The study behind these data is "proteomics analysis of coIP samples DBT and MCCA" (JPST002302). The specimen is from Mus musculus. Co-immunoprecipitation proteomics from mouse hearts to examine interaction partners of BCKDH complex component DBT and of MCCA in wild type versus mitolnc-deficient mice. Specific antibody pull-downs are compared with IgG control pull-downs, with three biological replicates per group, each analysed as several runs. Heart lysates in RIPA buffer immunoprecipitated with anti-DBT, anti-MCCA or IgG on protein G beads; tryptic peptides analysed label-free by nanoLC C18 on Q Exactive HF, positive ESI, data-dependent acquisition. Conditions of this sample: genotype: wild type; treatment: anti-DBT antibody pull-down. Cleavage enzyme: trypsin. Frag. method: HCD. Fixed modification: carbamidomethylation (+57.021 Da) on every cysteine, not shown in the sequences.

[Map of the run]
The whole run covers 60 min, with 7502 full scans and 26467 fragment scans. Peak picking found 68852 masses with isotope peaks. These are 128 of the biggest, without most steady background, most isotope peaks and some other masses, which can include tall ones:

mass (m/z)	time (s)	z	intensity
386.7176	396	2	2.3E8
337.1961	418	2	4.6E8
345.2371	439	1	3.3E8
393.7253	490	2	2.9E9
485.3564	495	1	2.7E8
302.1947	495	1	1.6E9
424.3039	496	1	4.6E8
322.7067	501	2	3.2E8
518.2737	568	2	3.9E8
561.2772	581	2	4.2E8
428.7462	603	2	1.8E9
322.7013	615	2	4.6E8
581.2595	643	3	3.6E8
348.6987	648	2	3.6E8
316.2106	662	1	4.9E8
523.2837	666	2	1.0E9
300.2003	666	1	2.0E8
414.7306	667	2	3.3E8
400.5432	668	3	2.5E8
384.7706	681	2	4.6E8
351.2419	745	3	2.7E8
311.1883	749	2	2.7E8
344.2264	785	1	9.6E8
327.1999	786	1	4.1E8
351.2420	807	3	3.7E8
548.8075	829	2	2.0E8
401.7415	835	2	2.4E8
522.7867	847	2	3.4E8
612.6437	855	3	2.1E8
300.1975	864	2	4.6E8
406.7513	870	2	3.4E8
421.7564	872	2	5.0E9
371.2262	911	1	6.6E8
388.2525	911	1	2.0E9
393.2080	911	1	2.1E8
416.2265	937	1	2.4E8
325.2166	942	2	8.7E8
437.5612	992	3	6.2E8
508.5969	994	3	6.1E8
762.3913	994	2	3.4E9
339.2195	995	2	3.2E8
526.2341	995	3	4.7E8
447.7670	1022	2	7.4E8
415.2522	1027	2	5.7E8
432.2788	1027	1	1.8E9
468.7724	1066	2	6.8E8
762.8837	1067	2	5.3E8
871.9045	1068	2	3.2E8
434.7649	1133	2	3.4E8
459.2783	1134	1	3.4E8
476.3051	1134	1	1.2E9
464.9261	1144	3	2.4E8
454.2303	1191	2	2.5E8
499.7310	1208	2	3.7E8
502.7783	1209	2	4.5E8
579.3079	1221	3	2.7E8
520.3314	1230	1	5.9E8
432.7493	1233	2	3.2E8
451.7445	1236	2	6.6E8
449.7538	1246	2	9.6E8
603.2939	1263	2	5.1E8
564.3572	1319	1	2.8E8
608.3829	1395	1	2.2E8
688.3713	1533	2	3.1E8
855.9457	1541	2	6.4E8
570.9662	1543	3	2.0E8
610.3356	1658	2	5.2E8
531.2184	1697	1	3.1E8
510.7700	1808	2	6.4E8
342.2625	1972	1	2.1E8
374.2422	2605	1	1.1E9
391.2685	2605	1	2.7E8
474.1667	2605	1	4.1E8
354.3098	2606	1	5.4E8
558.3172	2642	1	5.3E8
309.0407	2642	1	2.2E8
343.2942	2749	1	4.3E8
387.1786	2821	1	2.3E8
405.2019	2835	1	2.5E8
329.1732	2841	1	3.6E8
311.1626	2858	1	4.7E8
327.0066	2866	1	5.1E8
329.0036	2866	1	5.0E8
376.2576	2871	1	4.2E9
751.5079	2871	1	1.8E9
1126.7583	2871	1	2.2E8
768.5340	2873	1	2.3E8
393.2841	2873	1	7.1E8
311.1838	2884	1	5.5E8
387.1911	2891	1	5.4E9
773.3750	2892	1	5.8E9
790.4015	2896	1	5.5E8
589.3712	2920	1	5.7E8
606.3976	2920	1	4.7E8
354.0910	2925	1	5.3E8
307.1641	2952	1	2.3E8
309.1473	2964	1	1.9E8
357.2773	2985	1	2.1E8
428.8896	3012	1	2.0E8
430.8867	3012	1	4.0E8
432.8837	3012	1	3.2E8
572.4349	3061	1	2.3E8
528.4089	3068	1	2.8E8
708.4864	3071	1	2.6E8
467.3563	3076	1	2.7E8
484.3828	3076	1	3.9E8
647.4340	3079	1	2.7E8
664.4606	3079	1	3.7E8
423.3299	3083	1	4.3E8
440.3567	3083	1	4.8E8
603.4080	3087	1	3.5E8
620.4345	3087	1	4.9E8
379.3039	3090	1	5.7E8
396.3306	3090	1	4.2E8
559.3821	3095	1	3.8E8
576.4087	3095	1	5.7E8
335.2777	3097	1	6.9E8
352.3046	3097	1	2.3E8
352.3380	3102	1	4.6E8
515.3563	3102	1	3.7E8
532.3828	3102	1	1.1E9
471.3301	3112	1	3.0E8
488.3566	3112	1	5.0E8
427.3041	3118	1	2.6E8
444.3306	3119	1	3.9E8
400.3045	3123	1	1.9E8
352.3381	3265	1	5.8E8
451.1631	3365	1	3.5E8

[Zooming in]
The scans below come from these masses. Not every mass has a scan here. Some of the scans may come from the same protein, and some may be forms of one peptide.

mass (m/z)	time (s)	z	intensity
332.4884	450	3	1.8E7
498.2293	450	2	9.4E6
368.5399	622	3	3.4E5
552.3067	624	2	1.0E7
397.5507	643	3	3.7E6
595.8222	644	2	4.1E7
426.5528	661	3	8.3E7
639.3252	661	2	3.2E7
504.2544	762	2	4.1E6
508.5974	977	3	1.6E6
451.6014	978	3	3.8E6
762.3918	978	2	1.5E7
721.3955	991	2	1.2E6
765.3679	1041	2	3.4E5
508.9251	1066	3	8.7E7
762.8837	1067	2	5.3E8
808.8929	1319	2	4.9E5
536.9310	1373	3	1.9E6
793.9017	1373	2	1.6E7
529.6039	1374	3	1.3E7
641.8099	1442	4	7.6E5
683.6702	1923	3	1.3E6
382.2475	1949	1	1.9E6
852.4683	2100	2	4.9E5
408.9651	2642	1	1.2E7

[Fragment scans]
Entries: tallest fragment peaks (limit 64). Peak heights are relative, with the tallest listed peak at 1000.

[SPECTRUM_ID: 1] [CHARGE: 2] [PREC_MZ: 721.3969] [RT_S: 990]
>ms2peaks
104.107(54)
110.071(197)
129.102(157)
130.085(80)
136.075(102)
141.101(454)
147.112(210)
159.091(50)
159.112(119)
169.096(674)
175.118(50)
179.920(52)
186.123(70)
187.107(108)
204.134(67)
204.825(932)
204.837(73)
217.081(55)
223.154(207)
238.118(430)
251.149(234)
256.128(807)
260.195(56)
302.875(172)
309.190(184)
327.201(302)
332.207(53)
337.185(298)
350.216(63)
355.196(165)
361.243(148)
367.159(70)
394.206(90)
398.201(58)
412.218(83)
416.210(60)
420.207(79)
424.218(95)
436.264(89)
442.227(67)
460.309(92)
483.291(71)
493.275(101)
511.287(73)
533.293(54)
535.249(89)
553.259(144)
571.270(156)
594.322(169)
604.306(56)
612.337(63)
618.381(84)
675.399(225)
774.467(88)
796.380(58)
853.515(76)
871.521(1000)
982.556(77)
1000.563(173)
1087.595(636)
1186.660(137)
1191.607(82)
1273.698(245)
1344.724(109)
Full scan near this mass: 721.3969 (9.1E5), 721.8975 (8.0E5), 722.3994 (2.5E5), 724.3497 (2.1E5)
Fragment annotation:
m/z 871.52: y9
m/z 256.13: b3
m/z 169.10: b2
m/z 1087.60: y11
m/z 141.10: a2
m/z 238.12: b3-H2O
m/z 327.20: a4
m/z 337.19: b4-H2O
m/z 1273.70: y13
m/z 675.40: y7
m/z 147.11: y1
m/z 1000.56: y10
m/z 355.20: b4
m/z 129.10: y1-H2O
m/z 571.27: b6
m/z 361.24: y3
m/z 553.26: b6-H2O
m/z 1186.66: y12
m/z 159.11: int. SV-CO
m/z 1344.72: y14
m/z 187.11: int. SV
m/z 424.22: b5-H2O
m/z 460.31: y4
m/z 436.26: y9²⁺
m/z 774.47: y8
m/z 618.38: y6
m/z 412.22: int. PVGGT
m/z 130.09: y1-NH3
m/z 982.56: y10-H2O
m/z 853.52: y9-H2O
m/z 511.29: int. PVGGTV
m/z 442.23: b5
m/z 260.20: y2
m/z 217.08: int. SE
Peptide call: PASVSEPVGGTVTIK (very high)

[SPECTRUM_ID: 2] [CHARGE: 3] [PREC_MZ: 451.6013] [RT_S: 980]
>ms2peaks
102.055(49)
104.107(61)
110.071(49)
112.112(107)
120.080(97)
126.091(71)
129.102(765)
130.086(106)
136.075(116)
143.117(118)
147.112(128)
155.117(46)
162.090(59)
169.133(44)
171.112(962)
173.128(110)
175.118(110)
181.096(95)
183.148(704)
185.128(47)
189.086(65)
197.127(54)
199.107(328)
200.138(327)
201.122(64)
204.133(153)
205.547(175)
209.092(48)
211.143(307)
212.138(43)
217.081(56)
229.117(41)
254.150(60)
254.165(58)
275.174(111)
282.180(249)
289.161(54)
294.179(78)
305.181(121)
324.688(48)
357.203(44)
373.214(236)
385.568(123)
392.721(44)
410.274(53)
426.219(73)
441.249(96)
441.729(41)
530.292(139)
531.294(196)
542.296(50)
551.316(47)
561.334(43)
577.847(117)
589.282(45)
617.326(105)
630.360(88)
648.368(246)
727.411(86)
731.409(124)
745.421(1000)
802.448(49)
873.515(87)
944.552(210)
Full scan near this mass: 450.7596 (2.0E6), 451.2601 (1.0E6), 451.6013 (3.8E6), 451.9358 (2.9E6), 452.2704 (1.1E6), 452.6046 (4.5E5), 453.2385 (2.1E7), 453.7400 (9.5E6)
Fragment annotation:
m/z 745.42: y7
m/z 171.11: a2
m/z 129.10: y1-H2O
m/z 183.15: int. PI-CO
m/z 199.11: b2
m/z 200.14: int. AK
m/z 211.14: int. PI
m/z 282.18: int. PIA
m/z 648.37: y6
m/z 373.21: y7²⁺
m/z 944.55: y9
m/z 204.13: y2
m/z 147.11: y1
m/z 385.57: y11³⁺
m/z 305.18: y3
m/z 577.85: y11²⁺
m/z 130.09: y1-NH3
m/z 120.08: imm F
m/z 441.25: int. PPVF
m/z 181.10: b2-H2O
m/z 630.36: y6-H2O
m/z 873.52: y8
m/z 727.41: y7-H2O
m/z 294.18: int. PPV
m/z 197.13: int. PV
m/z 410.27: int. PIAK
m/z 542.30: int. PPVFT
m/z 324.69: y6²⁺
m/z 185.13: int. IA
m/z 551.32: y5
m/z 169.13: int. PV-CO
Peptide call: PTPIAKPPVFTGK (very high)
Protein: Lipoamide acyltransferase component of branched-chain alpha-keto acid dehydrogenase complex, mitochondrial (Dbt, P53395)

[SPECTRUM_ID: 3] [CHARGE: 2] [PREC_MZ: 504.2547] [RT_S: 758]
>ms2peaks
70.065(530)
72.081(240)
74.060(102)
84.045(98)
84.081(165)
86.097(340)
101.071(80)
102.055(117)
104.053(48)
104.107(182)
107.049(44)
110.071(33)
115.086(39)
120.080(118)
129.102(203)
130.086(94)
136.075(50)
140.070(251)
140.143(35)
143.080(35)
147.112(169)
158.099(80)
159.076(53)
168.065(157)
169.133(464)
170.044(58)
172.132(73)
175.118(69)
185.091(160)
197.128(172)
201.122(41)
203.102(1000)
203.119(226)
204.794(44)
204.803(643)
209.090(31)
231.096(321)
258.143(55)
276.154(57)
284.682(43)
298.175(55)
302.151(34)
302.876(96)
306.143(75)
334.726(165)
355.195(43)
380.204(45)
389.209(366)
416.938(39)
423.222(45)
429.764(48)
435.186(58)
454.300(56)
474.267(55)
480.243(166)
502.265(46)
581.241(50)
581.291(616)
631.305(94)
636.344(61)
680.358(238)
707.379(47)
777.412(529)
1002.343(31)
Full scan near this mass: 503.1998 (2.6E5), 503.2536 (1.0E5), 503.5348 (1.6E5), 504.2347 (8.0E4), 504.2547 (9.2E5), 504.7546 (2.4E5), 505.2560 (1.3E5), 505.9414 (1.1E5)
Fragment annotation:
m/z 203.10: a2
m/z 581.29: y5
m/z 70.07: imm P
m/z 777.41: y7
m/z 169.13: int. PV-CO
m/z 389.21: y7²⁺
m/z 231.10: b2
m/z 72.08: imm V
m/z 680.36: y6
m/z 129.10: y1-H2O
m/z 197.13: int. PV
m/z 147.11: y1
m/z 480.24: y4
m/z 84.08: imm K-NH3
m/z 120.08: imm F
m/z 102.06: imm E
m/z 74.06: a1
m/z 84.05: imm E-H2O
m/z 130.09: y1-NH3
m/z 631.31: int. PVTGFQ(+0.98)
m/z 306.14: int. TGF
m/z 435.19: int. TGFQ(+0.98)
m/z 276.15: y2
m/z 258.14: y2-H2O
m/z 298.18: int. PVT
m/z 159.08: int. TG
m/z 502.27: int. PVTGF
m/z 380.20: y7-H2O²⁺
m/z 423.22: y3
m/z 355.20: int. PVTG
m/z 201.12: int. VT
Peptide call: TEPVTGFQ(+0.98)K (very high)
Protein: Lipoamide acyltransferase component of branched-chain alpha-keto acid dehydrogenase complex, mitochondrial (Dbt, P53395)

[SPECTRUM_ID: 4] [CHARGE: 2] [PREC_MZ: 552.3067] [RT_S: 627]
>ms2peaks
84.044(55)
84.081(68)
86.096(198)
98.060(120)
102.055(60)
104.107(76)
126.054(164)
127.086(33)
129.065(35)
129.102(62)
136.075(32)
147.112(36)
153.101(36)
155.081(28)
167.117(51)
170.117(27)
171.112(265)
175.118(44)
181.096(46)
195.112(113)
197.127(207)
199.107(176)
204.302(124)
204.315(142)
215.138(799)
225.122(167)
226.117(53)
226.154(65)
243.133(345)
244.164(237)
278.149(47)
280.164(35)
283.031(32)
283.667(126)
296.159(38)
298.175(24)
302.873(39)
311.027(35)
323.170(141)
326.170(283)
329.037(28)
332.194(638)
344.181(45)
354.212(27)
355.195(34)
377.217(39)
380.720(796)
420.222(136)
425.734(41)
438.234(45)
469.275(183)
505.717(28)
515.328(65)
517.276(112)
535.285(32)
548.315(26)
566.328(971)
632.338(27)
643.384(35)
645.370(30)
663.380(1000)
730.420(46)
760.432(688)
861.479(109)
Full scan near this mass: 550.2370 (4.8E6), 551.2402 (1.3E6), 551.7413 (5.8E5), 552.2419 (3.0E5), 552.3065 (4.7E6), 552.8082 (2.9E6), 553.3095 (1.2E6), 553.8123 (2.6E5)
Fragment annotation:
m/z 663.38: y6
m/z 566.33: y5
m/z 215.14: a2
m/z 380.72: y7²⁺
m/z 760.43: y7
m/z 332.19: y6²⁺
m/z 243.13: b2
m/z 326.17: b3-H2O
m/z 171.11: int. TP-CO
m/z 244.16: y2
m/z 86.10: imm L/I
m/z 469.28: y4
m/z 199.11: int. TP
m/z 225.12: b2-H2O
m/z 323.17: int. PPQ
m/z 420.22: int. PPPQ
m/z 283.67: y5²⁺
m/z 195.11: int. PP
m/z 517.28: int. PPPPQ
m/z 861.48: y8
m/z 84.08: imm K-NH3
m/z 226.15: y2-H2O
m/z 129.10: y1-H2O
m/z 102.06: a1
m/z 84.04: imm E-H2O
m/z 226.12: int. PQ
m/z 167.12: int. PP-CO
m/z 278.15: int. TPP-H2O
m/z 181.10: int. TP-H2O
m/z 344.18: b3
m/z 296.16: int. TPP
m/z 147.11: y1
m/z 355.20: y3-NH3
m/z 354.21: y3-H2O
Peptide call: EITPPPPQPK (very high)
Protein: Lipoamide acyltransferase component of branched-chain alpha-keto acid dehydrogenase complex, mitochondrial (Dbt, P53395)

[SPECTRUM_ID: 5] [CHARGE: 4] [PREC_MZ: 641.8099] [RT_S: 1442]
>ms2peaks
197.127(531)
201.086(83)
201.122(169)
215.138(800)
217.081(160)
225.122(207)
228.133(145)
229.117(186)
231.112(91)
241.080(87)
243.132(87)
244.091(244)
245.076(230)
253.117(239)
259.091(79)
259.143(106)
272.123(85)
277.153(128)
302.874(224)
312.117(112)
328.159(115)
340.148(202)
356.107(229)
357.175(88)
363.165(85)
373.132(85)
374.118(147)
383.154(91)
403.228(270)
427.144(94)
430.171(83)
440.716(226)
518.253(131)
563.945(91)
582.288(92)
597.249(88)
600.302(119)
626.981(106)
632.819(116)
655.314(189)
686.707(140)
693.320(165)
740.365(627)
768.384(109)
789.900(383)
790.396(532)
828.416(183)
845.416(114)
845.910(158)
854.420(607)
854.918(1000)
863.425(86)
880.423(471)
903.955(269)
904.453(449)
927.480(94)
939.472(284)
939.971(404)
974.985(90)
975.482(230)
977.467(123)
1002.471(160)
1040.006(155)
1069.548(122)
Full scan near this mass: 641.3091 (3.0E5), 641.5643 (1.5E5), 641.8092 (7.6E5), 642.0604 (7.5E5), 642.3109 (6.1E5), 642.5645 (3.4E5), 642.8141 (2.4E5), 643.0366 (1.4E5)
Fragment annotation:
m/z 854.92: y14²⁺ 13C
m/z 215.14: a2
m/z 740.37: y12²⁺
m/z 854.42: y14²⁺
m/z 790.40: y13²⁺ 13C
m/z 880.42: y7
m/z 904.45: y15²⁺ 13C
m/z 939.97: y16²⁺ 13C
m/z 789.90: y13²⁺
m/z 939.47: y16²⁺
m/z 403.23: y3
m/z 903.96: y15²⁺
m/z 975.48: y17²⁺ 13C
m/z 440.72: y7²⁺
m/z 225.12: b2-H2O
m/z 340.15: b3-H2O
m/z 655.31: y5
m/z 845.91: y14-NH3²⁺
m/z 518.25: y4
m/z 632.82: y10²⁺
m/z 328.16: y5²⁺
m/z 845.42: y14-H2O²⁺
m/z 974.99: y17²⁺
m/z 357.18: int. IDQ
m/z 597.25: b5-H2O
m/z 243.13: b2
m/z 272.12: int. EAA
m/z 373.13: int. DQE
Peptide call: EIDQEAAVEVSQLRDPQHDLDR isolated at M+1 (very low)
Protein: Cytochrome b-c1 complex subunit Rieske, mitochondrial (Uqcrfs1, Q9CR68), if the peptide is right

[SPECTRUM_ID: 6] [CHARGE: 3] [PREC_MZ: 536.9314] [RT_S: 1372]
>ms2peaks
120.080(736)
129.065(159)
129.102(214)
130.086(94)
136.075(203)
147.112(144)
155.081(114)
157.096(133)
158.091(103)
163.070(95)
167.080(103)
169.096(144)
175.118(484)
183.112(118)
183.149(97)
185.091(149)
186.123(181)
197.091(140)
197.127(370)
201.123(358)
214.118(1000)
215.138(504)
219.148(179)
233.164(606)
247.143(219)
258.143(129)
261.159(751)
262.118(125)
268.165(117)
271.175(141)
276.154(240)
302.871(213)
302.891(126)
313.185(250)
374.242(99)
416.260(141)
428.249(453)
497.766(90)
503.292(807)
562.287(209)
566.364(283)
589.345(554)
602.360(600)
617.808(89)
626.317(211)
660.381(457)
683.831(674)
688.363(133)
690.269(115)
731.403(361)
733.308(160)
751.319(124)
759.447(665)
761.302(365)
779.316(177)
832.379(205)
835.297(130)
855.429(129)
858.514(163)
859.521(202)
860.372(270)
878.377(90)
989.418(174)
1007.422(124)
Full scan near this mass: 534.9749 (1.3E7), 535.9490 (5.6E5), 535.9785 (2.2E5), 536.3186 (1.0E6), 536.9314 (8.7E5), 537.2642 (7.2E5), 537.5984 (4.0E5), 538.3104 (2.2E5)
Fragment annotation:
m/z 503.29: y4
m/z 683.83: y12²⁺
m/z 602.36: y5
m/z 215.14: a2
m/z 175.12: y1
m/z 428.25: int. VSQL
m/z 761.30: b7-H2O
m/z 731.40: y6
m/z 860.37: b8-H2O
m/z 626.32: y11²⁺
m/z 562.29: y10²⁺
m/z 779.32: b7
m/z 989.42: b9-H2O
m/z 271.18: y2-NH3
m/z 416.26: y3
m/z 751.32: a7
m/z 1007.42: b9
m/z 690.27: b6-H2O
m/z 158.09: y1-NH3
m/z 878.38: b8
m/z 617.81: y11-NH3²⁺
Peptide call: EIDQEAAVEVSQLR with a sodium ion in place of a proton (+21.982 Da); the site is not settled (high)
Protein: Cytochrome b-c1 complex subunit Rieske, mitochondrial (Uqcrfs1, Q9CR68)

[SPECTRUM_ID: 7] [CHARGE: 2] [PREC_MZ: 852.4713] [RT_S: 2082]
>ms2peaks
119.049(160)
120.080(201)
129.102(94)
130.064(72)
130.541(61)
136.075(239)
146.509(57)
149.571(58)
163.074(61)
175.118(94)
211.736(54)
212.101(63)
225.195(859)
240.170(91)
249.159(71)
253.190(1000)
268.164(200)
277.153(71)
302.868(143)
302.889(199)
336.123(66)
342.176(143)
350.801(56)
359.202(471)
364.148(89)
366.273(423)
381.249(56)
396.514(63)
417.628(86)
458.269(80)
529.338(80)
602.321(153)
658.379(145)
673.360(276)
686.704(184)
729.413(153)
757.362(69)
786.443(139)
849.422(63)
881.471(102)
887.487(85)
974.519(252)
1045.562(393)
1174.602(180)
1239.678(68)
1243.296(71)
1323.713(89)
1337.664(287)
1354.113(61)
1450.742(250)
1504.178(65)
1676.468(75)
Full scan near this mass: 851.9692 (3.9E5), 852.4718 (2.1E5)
Fragment annotation:
m/z 253.19: b2
m/z 225.20: a2
m/z 359.20: y3
m/z 366.27: b3
m/z 673.36: y7
m/z 136.08: imm Y
m/z 602.32: y6
m/z 342.18: y3-NH3
m/z 786.44: y8
m/z 175.12: y1
m/z 458.27: y4
m/z 529.34: b4
m/z 249.16: int. IY-CO
m/z 277.15: int. IY
Peptide call: (+26.02)-LLIYSTSNLASGVPSR (high)
Protein: Immunoglobulin kappa variable 4-80 (Igkv4-80, A0A075B5L7)

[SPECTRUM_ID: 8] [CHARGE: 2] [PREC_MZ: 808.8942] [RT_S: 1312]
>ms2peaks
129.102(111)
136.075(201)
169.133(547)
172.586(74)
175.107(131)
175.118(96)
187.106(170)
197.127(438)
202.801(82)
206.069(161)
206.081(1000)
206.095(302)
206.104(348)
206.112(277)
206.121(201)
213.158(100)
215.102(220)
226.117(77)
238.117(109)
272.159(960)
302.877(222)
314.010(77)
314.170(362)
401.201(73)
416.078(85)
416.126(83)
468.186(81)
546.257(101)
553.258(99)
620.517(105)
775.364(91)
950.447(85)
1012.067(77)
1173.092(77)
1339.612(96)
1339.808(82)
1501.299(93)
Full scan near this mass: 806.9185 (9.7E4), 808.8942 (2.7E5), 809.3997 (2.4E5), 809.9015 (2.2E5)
Fragment annotation:
m/z 272.16: y3
m/z 314.17: b3
m/z 215.10: b2
m/z 187.11: a2
m/z 175.11: y2
m/z 546.26: b5
m/z 775.36: b7
m/z 401.20: y4
Peptide call: DVVMTQTPASVSEPVG (high)

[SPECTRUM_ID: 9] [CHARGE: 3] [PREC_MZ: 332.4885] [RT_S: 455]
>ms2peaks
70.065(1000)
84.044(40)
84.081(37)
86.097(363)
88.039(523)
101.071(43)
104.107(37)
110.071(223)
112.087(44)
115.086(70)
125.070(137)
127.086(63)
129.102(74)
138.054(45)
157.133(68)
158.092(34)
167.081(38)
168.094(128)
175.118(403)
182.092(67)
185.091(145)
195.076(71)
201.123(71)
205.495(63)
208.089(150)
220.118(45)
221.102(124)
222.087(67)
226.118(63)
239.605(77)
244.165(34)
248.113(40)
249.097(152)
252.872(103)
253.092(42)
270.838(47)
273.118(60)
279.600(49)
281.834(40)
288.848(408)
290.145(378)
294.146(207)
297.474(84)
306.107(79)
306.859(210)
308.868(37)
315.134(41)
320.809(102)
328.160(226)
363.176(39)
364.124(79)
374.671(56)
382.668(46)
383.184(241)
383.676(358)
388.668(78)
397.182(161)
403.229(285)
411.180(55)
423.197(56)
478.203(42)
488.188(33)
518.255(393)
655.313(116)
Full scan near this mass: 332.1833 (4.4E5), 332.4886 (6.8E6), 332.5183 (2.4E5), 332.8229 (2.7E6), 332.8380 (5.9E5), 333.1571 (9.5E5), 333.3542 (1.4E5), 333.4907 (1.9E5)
Fragment annotation:
m/z 70.07: imm P
m/z 88.04: a1
m/z 175.12: y1
m/z 518.26: y4
m/z 290.15: y2
m/z 86.10: imm L/I
m/z 383.68: y6-NH3²⁺
m/z 403.23: y3
m/z 383.18: y6-H2O²⁺
m/z 328.16: y5²⁺
m/z 110.07: imm H
m/z 294.15: y7³⁺
m/z 185.09: a2
m/z 655.31: y5
m/z 239.61: b4²⁺
m/z 195.08: b2-H2O
m/z 226.12: int. PQ
m/z 273.12: y2-NH3
m/z 112.09: imm R-NH3
m/z 101.07: imm Q
m/z 478.20: b4
m/z 253.09: int. HD
m/z 84.04: imm Q-NH3
m/z 363.18: int. PQH
m/z 158.09: y1-NH3
Peptide call: DPQHDLDR (very high)
Protein: Cytochrome b-c1 complex subunit Rieske, mitochondrial (Uqcrfs1, Q9CR68)

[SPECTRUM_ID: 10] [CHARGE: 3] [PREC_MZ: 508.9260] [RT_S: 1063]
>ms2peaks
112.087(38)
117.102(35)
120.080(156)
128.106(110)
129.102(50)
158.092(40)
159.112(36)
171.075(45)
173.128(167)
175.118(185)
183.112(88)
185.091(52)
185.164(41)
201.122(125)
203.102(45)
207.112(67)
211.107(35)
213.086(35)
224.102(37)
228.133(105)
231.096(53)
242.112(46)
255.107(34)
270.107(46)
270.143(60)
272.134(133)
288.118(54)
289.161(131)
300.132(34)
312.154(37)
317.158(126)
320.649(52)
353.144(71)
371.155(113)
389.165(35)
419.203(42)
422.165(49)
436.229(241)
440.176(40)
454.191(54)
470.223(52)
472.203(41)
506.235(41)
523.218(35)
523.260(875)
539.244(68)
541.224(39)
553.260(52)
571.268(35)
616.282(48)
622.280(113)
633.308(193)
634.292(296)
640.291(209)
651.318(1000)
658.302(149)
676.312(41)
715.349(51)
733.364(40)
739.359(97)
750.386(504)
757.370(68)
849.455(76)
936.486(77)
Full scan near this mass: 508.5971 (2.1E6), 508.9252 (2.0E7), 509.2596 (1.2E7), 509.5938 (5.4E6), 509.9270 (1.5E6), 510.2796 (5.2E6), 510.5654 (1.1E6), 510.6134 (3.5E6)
Fragment annotation:
m/z 651.32: y5
m/z 523.26: y4
m/z 750.39: y6
m/z 634.29: y5-NH3
m/z 436.23: y3
m/z 633.31: y5-H2O
m/z 175.12: y1
m/z 173.13: a2
m/z 120.08: imm F
m/z 658.30: b7-H2O
m/z 272.13: y2-NH3
m/z 289.16: y2
m/z 317.16: y5-H2O²⁺
m/z 201.12: b2
m/z 228.13: int. VQ
m/z 183.11: b2-H2O
m/z 936.49: y8
m/z 849.46: y7
m/z 757.37: b8-H2O
m/z 288.12: int. TQ(+0.98)G
m/z 231.10: int. TQ(+0.98)
m/z 470.22: b5-H2O
m/z 185.09: int. TT-H2O
m/z 270.11: int. TQ(+0.98)G-H2O
m/z 203.10: int. TT
m/z 419.20: y3-NH3
m/z 676.31: b7
m/z 506.24: y4-NH3
m/z 158.09: y1-NH3
m/z 733.36: y6-NH3
m/z 112.09: imm R-NH3
m/z 312.15: b3-H2O
m/z 389.17: int. TQ(+0.98)GT
m/z 571.27: b6-H2O
m/z 213.09: int. TQ(+0.98)-H2O
Peptide call: VTQ(+0.98)GTTSVVQSFNR (very high)

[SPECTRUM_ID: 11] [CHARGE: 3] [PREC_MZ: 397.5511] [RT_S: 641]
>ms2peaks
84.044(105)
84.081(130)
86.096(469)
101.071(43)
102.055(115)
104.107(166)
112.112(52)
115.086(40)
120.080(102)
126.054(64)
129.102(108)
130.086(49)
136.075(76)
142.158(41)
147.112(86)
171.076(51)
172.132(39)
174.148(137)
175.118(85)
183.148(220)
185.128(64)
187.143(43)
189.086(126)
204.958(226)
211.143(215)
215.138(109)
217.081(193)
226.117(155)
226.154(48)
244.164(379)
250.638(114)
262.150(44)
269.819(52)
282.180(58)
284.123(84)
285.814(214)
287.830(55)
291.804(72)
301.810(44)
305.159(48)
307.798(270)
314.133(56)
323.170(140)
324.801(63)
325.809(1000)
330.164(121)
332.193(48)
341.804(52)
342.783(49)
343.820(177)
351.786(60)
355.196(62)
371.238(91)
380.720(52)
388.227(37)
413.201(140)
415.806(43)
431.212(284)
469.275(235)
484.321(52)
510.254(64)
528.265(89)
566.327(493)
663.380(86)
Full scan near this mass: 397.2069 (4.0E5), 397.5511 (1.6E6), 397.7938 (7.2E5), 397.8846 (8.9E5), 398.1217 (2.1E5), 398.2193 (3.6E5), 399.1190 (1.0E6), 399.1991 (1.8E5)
Relative to scan 4, the neutral mass is about 87.03 Da heavier. The peaks in common include that scan's y1, y2, y4, y5, y6, y6²⁺ and y7²⁺. Shifted by that mass: scan 4's b2 to 330.16 (b3 here), b3 to 431.21 (b4 here).
Fragment annotation:
m/z 566.33: y5
m/z 86.10: imm L/I
m/z 244.16: y2
m/z 431.21: b4
m/z 469.28: y4
m/z 217.08: b2
m/z 323.17: int. PPQ
m/z 413.20: b4-H2O
m/z 84.08: imm K-NH3
m/z 189.09: a2
m/z 330.16: b3
m/z 102.06: imm E
m/z 129.10: y1-H2O
m/z 84.04: imm E-H2O
m/z 528.27: b5
m/z 663.38: y6
m/z 147.11: y1
m/z 510.25: b5-H2O
m/z 355.20: y3-NH3
m/z 287.83: y8³⁺
m/z 380.72: y7²⁺
m/z 130.09: y1-NH3
m/z 226.15: y2-H2O
m/z 332.19: y6²⁺
m/z 101.07: imm Q
Peptide call: SEITPPPPQPK (very high)
Protein: Lipoamide acyltransferase component of branched-chain alpha-keto acid dehydrogenase complex, mitochondrial (Dbt, P53395)

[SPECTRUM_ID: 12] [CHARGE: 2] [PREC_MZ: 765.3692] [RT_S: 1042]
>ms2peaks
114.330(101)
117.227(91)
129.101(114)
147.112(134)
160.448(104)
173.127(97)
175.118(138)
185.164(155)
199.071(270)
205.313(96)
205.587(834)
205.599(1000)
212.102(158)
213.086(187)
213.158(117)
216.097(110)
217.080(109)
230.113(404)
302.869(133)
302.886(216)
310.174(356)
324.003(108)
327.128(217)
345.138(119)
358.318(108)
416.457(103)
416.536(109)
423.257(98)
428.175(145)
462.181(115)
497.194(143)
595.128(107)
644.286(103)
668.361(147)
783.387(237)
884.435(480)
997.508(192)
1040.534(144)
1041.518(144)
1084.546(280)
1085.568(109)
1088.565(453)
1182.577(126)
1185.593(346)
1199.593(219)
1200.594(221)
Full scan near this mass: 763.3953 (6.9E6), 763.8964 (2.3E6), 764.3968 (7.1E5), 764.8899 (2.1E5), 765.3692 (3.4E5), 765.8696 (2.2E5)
Fragment annotation:
m/z 884.44: y8
m/z 310.17: y2
m/z 1185.59: y11
m/z 1084.55: y10
m/z 199.07: b2-H2O
m/z 783.39: y7
m/z 327.13: b3-H2O
m/z 997.51: y9
m/z 668.36: y6
m/z 428.18: b4-H2O
m/z 147.11: y1
m/z 345.14: b3
m/z 129.10: y1-H2O
m/z 217.08: b2
m/z 423.26: y3
Peptide call: DTQTSITDSSAIYK (very high)
Protein: Signal recognition particle receptor subunit beta (Srprb, P47758)

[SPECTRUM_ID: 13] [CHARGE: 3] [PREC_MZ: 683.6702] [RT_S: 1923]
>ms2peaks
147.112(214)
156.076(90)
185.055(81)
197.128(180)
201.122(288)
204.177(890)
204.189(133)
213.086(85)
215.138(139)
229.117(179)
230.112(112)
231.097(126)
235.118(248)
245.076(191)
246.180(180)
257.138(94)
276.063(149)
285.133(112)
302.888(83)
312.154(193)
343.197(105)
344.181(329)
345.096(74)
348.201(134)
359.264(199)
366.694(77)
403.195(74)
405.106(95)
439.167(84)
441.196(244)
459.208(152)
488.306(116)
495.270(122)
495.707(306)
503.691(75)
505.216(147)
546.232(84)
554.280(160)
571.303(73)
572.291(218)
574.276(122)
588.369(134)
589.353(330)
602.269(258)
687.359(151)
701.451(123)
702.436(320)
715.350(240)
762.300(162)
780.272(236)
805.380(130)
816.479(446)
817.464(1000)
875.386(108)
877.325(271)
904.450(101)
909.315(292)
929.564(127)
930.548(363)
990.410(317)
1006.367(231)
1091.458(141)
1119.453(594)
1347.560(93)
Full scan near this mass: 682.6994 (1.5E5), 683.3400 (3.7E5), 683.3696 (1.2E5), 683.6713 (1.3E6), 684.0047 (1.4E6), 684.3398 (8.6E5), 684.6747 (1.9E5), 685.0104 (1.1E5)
Fragment annotation:
m/z 817.46: y7
m/z 1119.45: b9
m/z 930.55: y8
m/z 589.35: y5
m/z 344.18: int. LTQ(+0.98)
m/z 702.44: y6
m/z 990.41: b8
m/z 495.71: b8²⁺
m/z 602.27: int. PHFGY
m/z 715.35: b6
m/z 147.11: y1
m/z 359.26: y3
m/z 246.18: y2
m/z 762.30: int. PHFGYC
m/z 459.21: int. DLTQ(+0.98)
m/z 687.36: a6
m/z 505.22: int. HFGY
m/z 1091.46: a9
m/z 348.20: b3
m/z 495.27: b4
m/z 488.31: y4
m/z 875.39: b7
m/z 405.11: int. CDE
m/z 1347.56: b11
Peptide call: IPHFGYCDEIDLTQ(+0.98)LVK (high)
Protein: Lipoamide acyltransferase component of branched-chain alpha-keto acid dehydrogenase complex, mitochondrial (Dbt, P53395)

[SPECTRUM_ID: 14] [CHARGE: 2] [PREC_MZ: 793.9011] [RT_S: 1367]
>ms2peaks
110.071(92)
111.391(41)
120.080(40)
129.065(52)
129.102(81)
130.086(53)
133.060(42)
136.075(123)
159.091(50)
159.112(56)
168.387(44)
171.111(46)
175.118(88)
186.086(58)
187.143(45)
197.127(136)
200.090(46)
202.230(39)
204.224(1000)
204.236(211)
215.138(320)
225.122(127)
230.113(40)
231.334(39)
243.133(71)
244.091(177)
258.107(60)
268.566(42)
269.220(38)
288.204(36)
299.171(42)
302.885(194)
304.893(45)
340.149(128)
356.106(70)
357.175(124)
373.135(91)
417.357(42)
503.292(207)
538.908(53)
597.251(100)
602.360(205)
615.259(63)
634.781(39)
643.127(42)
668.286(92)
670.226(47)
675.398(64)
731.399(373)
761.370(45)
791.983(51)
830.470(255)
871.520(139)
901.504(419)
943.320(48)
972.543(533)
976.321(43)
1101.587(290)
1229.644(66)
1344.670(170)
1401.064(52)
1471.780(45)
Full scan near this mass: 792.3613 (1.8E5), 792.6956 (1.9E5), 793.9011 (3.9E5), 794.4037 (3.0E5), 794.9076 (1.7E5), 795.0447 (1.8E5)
Compared with scan 6, this peptide measures about 21.98 Da lighter. Shared peaks include that scan's y1, y4, y5 and y6.
Fragment annotation:
m/z 972.54: y9
m/z 901.50: y8
m/z 731.40: y6
m/z 215.14: a2
m/z 1101.59: y10
m/z 830.47: y7
m/z 503.29: y4
m/z 602.36: y5
m/z 244.09: int. DQ
m/z 1344.67: y12
m/z 340.15: b3-H2O
m/z 225.12: b2-H2O
m/z 357.18: int. IDQ
m/z 597.25: b5-H2O
m/z 668.29: b6-H2O
m/z 373.14: int. DQE
m/z 175.12: y1
m/z 243.13: b2
m/z 1229.64: y11
m/z 615.26: b5
m/z 258.11: int. QE
m/z 171.11: int. AV
m/z 230.11: int. QE-CO
m/z 288.20: y2
Peptide call: EIDQEAAVEVSQLR (very high)
Protein: Cytochrome b-c1 complex subunit Rieske, mitochondrial (Uqcrfs1, Q9CR68)

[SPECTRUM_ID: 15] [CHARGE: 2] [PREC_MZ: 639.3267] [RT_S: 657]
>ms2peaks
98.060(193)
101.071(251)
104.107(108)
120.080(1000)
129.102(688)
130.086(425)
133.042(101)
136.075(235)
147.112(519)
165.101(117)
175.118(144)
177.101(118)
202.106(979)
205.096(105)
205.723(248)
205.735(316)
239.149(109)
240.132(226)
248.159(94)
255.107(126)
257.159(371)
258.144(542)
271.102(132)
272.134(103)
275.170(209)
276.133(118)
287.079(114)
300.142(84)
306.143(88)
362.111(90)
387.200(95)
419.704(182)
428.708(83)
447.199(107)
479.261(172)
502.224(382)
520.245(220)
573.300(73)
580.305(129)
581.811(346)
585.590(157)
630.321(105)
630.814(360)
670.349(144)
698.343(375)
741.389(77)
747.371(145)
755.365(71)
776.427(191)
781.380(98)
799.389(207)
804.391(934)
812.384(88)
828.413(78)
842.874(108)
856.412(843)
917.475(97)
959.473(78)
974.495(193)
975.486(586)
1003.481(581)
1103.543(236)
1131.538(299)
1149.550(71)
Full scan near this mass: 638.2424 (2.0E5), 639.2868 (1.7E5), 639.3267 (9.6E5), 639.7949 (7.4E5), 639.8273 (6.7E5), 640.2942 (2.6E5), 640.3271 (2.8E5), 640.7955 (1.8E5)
Fragment annotation:
m/z 120.08: imm F
m/z 856.41: b8
m/z 129.10: y1-H2O
m/z 975.49: a9
m/z 1003.48: b9
m/z 258.14: y2-NH3
m/z 147.11: y1
m/z 130.09: y1-NH3
m/z 502.22: b4
m/z 698.34: b6
m/z 257.16: y2-H2O
m/z 630.81: precursor-NH3²⁺
m/z 581.81: y10²⁺
m/z 1131.54: b10
m/z 101.07: imm Q
m/z 1103.54: a10
m/z 275.17: y2
m/z 799.39: b7
m/z 776.43: y7
m/z 419.70: b8-H2O²⁺
m/z 479.26: y4
m/z 670.35: a6
m/z 580.31: y5
m/z 255.11: b2-NH3
m/z 276.13: int. FQ
m/z 177.10: int. GF-CO
m/z 205.10: int. GF
m/z 630.32: precursor-H2O²⁺
m/z 272.13: b2
m/z 781.38: b7-H2O
m/z 387.20: int. RTE
m/z 306.14: int. TGF
m/z 300.14: b5²⁺
m/z 428.71: b8²⁺
m/z 828.41: a8
m/z 573.30: y10-NH3²⁺
Peptide call: DRTEPVTGFQK (very high)
Protein: Lipoamide acyltransferase component of branched-chain alpha-keto acid dehydrogenase complex, mitochondrial (Dbt, P53395)

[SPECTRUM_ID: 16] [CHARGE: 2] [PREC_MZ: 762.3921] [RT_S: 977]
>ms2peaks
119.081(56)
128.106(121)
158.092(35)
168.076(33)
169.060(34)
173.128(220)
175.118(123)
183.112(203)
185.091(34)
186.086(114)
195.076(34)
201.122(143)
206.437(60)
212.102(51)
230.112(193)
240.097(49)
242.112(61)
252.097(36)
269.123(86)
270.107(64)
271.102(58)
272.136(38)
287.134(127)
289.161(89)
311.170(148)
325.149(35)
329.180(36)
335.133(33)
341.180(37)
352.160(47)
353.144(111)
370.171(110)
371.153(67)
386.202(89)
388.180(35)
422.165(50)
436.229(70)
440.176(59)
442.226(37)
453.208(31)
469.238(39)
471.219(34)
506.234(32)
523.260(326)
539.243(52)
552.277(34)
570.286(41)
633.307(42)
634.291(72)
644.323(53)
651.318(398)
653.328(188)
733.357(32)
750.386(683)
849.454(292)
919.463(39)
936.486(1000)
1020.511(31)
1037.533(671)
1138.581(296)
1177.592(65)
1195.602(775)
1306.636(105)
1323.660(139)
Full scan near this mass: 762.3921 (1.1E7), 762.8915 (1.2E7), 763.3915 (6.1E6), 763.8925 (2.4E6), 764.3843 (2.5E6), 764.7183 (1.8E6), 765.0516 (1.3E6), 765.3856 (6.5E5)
Compared with scan 10, the neutral mass is about 0.99 Da lighter. Recurring here: scan 10's y1, y2, y3, y4, y5, y6, y7 and y8.
Fragment annotation:
m/z 936.49: y8
m/z 1195.60: y11
m/z 750.39: y6
m/z 1037.53: y9
m/z 651.32: y5
m/z 523.26: y4
m/z 1138.58: y10
m/z 849.45: y7
m/z 173.13: a2
m/z 183.11: b2-H2O
m/z 230.11: int. TQ
m/z 653.33: y12-H2O²⁺
m/z 311.17: b3-H2O
m/z 201.12: b2
m/z 1323.66: y12
m/z 287.13: int. TQG
m/z 175.12: y1
m/z 186.09: int. QG
m/z 1306.64: y12-NH3
m/z 289.16: y2
m/z 386.20: b4
m/z 269.12: int. TQG-H2O
m/z 634.29: y5-NH3
m/z 436.23: y3
m/z 1177.59: y11-H2O
m/z 212.10: int. TQ-H2O
m/z 633.31: y5-H2O
m/z 570.29: b6-H2O
m/z 469.24: b5-H2O
m/z 919.46: y8-NH3
m/z 272.14: y2-NH3
m/z 329.18: b3
m/z 158.09: y1-NH3
m/z 388.18: int. TQGT
m/z 506.23: y4-NH3
m/z 733.36: y6-NH3
m/z 1020.51: y9-NH3
Peptide call: VTQGTTSVVQSFNR (very high)

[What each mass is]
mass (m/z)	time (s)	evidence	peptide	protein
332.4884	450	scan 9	DPQHDLDR	Uqcrfs1
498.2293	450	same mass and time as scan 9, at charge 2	DPQHDLDR	Uqcrfs1
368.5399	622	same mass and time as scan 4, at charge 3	EITPPPPQPK	Dbt
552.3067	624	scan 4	EITPPPPQPK	Dbt
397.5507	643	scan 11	SEITPPPPQPK	Dbt
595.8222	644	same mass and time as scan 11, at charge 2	SEITPPPPQPK	Dbt
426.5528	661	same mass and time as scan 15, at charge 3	DRTEPVTGFQK	Dbt
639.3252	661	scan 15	DRTEPVTGFQK	Dbt
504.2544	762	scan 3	TEPVTGFQ(+0.98)K	Dbt
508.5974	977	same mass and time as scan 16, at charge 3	VTQGTTSVVQSFNR	-
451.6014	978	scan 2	PTPIAKPPVFTGK	Dbt
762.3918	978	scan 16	VTQGTTSVVQSFNR	-
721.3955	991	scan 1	PASVSEPVGGTVTIK	-
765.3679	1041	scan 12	DTQTSITDSSAIYK	Srprb
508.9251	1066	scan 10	VTQ(+0.98)GTTSVVQSFNR	-
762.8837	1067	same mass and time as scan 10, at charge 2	VTQ(+0.98)GTTSVVQSFNR	-
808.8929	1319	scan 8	DVVMTQTPASVSEPVG	-
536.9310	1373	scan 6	EIDQEAAVEVSQLR and a sodium ion in place of a proton (+21.982 Da), position not fixed by the fragments	Uqcrfs1
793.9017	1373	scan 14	EIDQEAAVEVSQLR	Uqcrfs1
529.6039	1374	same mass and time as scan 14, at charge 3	EIDQEAAVEVSQLR	Uqcrfs1
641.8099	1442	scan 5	EIDQEAAVEVSQLRDPQHDLDR isolated at M+1 (only a guess)	Uqcrfs1, if the peptide is right
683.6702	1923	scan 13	IPHFGYCDEIDLTQ(+0.98)LVK	Dbt
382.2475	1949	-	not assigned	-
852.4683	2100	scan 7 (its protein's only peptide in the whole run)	(+26.02)-LLIYSTSNLASGVPSR	Igkv4-80 (rests on one peptide)
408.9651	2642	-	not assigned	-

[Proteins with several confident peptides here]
- Scans 2, 3, 4, 11, 13 and 15: 6 peptides of Lipoamide acyltransferase component of branched-chain alpha-keto acid dehydrogenase complex, mitochondrial (Dbt, P53395). These scans cover residues 223-233, 238-261 and 273-289 of its 482 residues.
- Scans 6, 9 and 14: 2 peptides of Cytochrome b-c1 complex subunit Rieske, mitochondrial (Uqcrfs1, Q9CR68). These scans cover residues 183-204 of its 274 residues. Scan 5 may belong here too.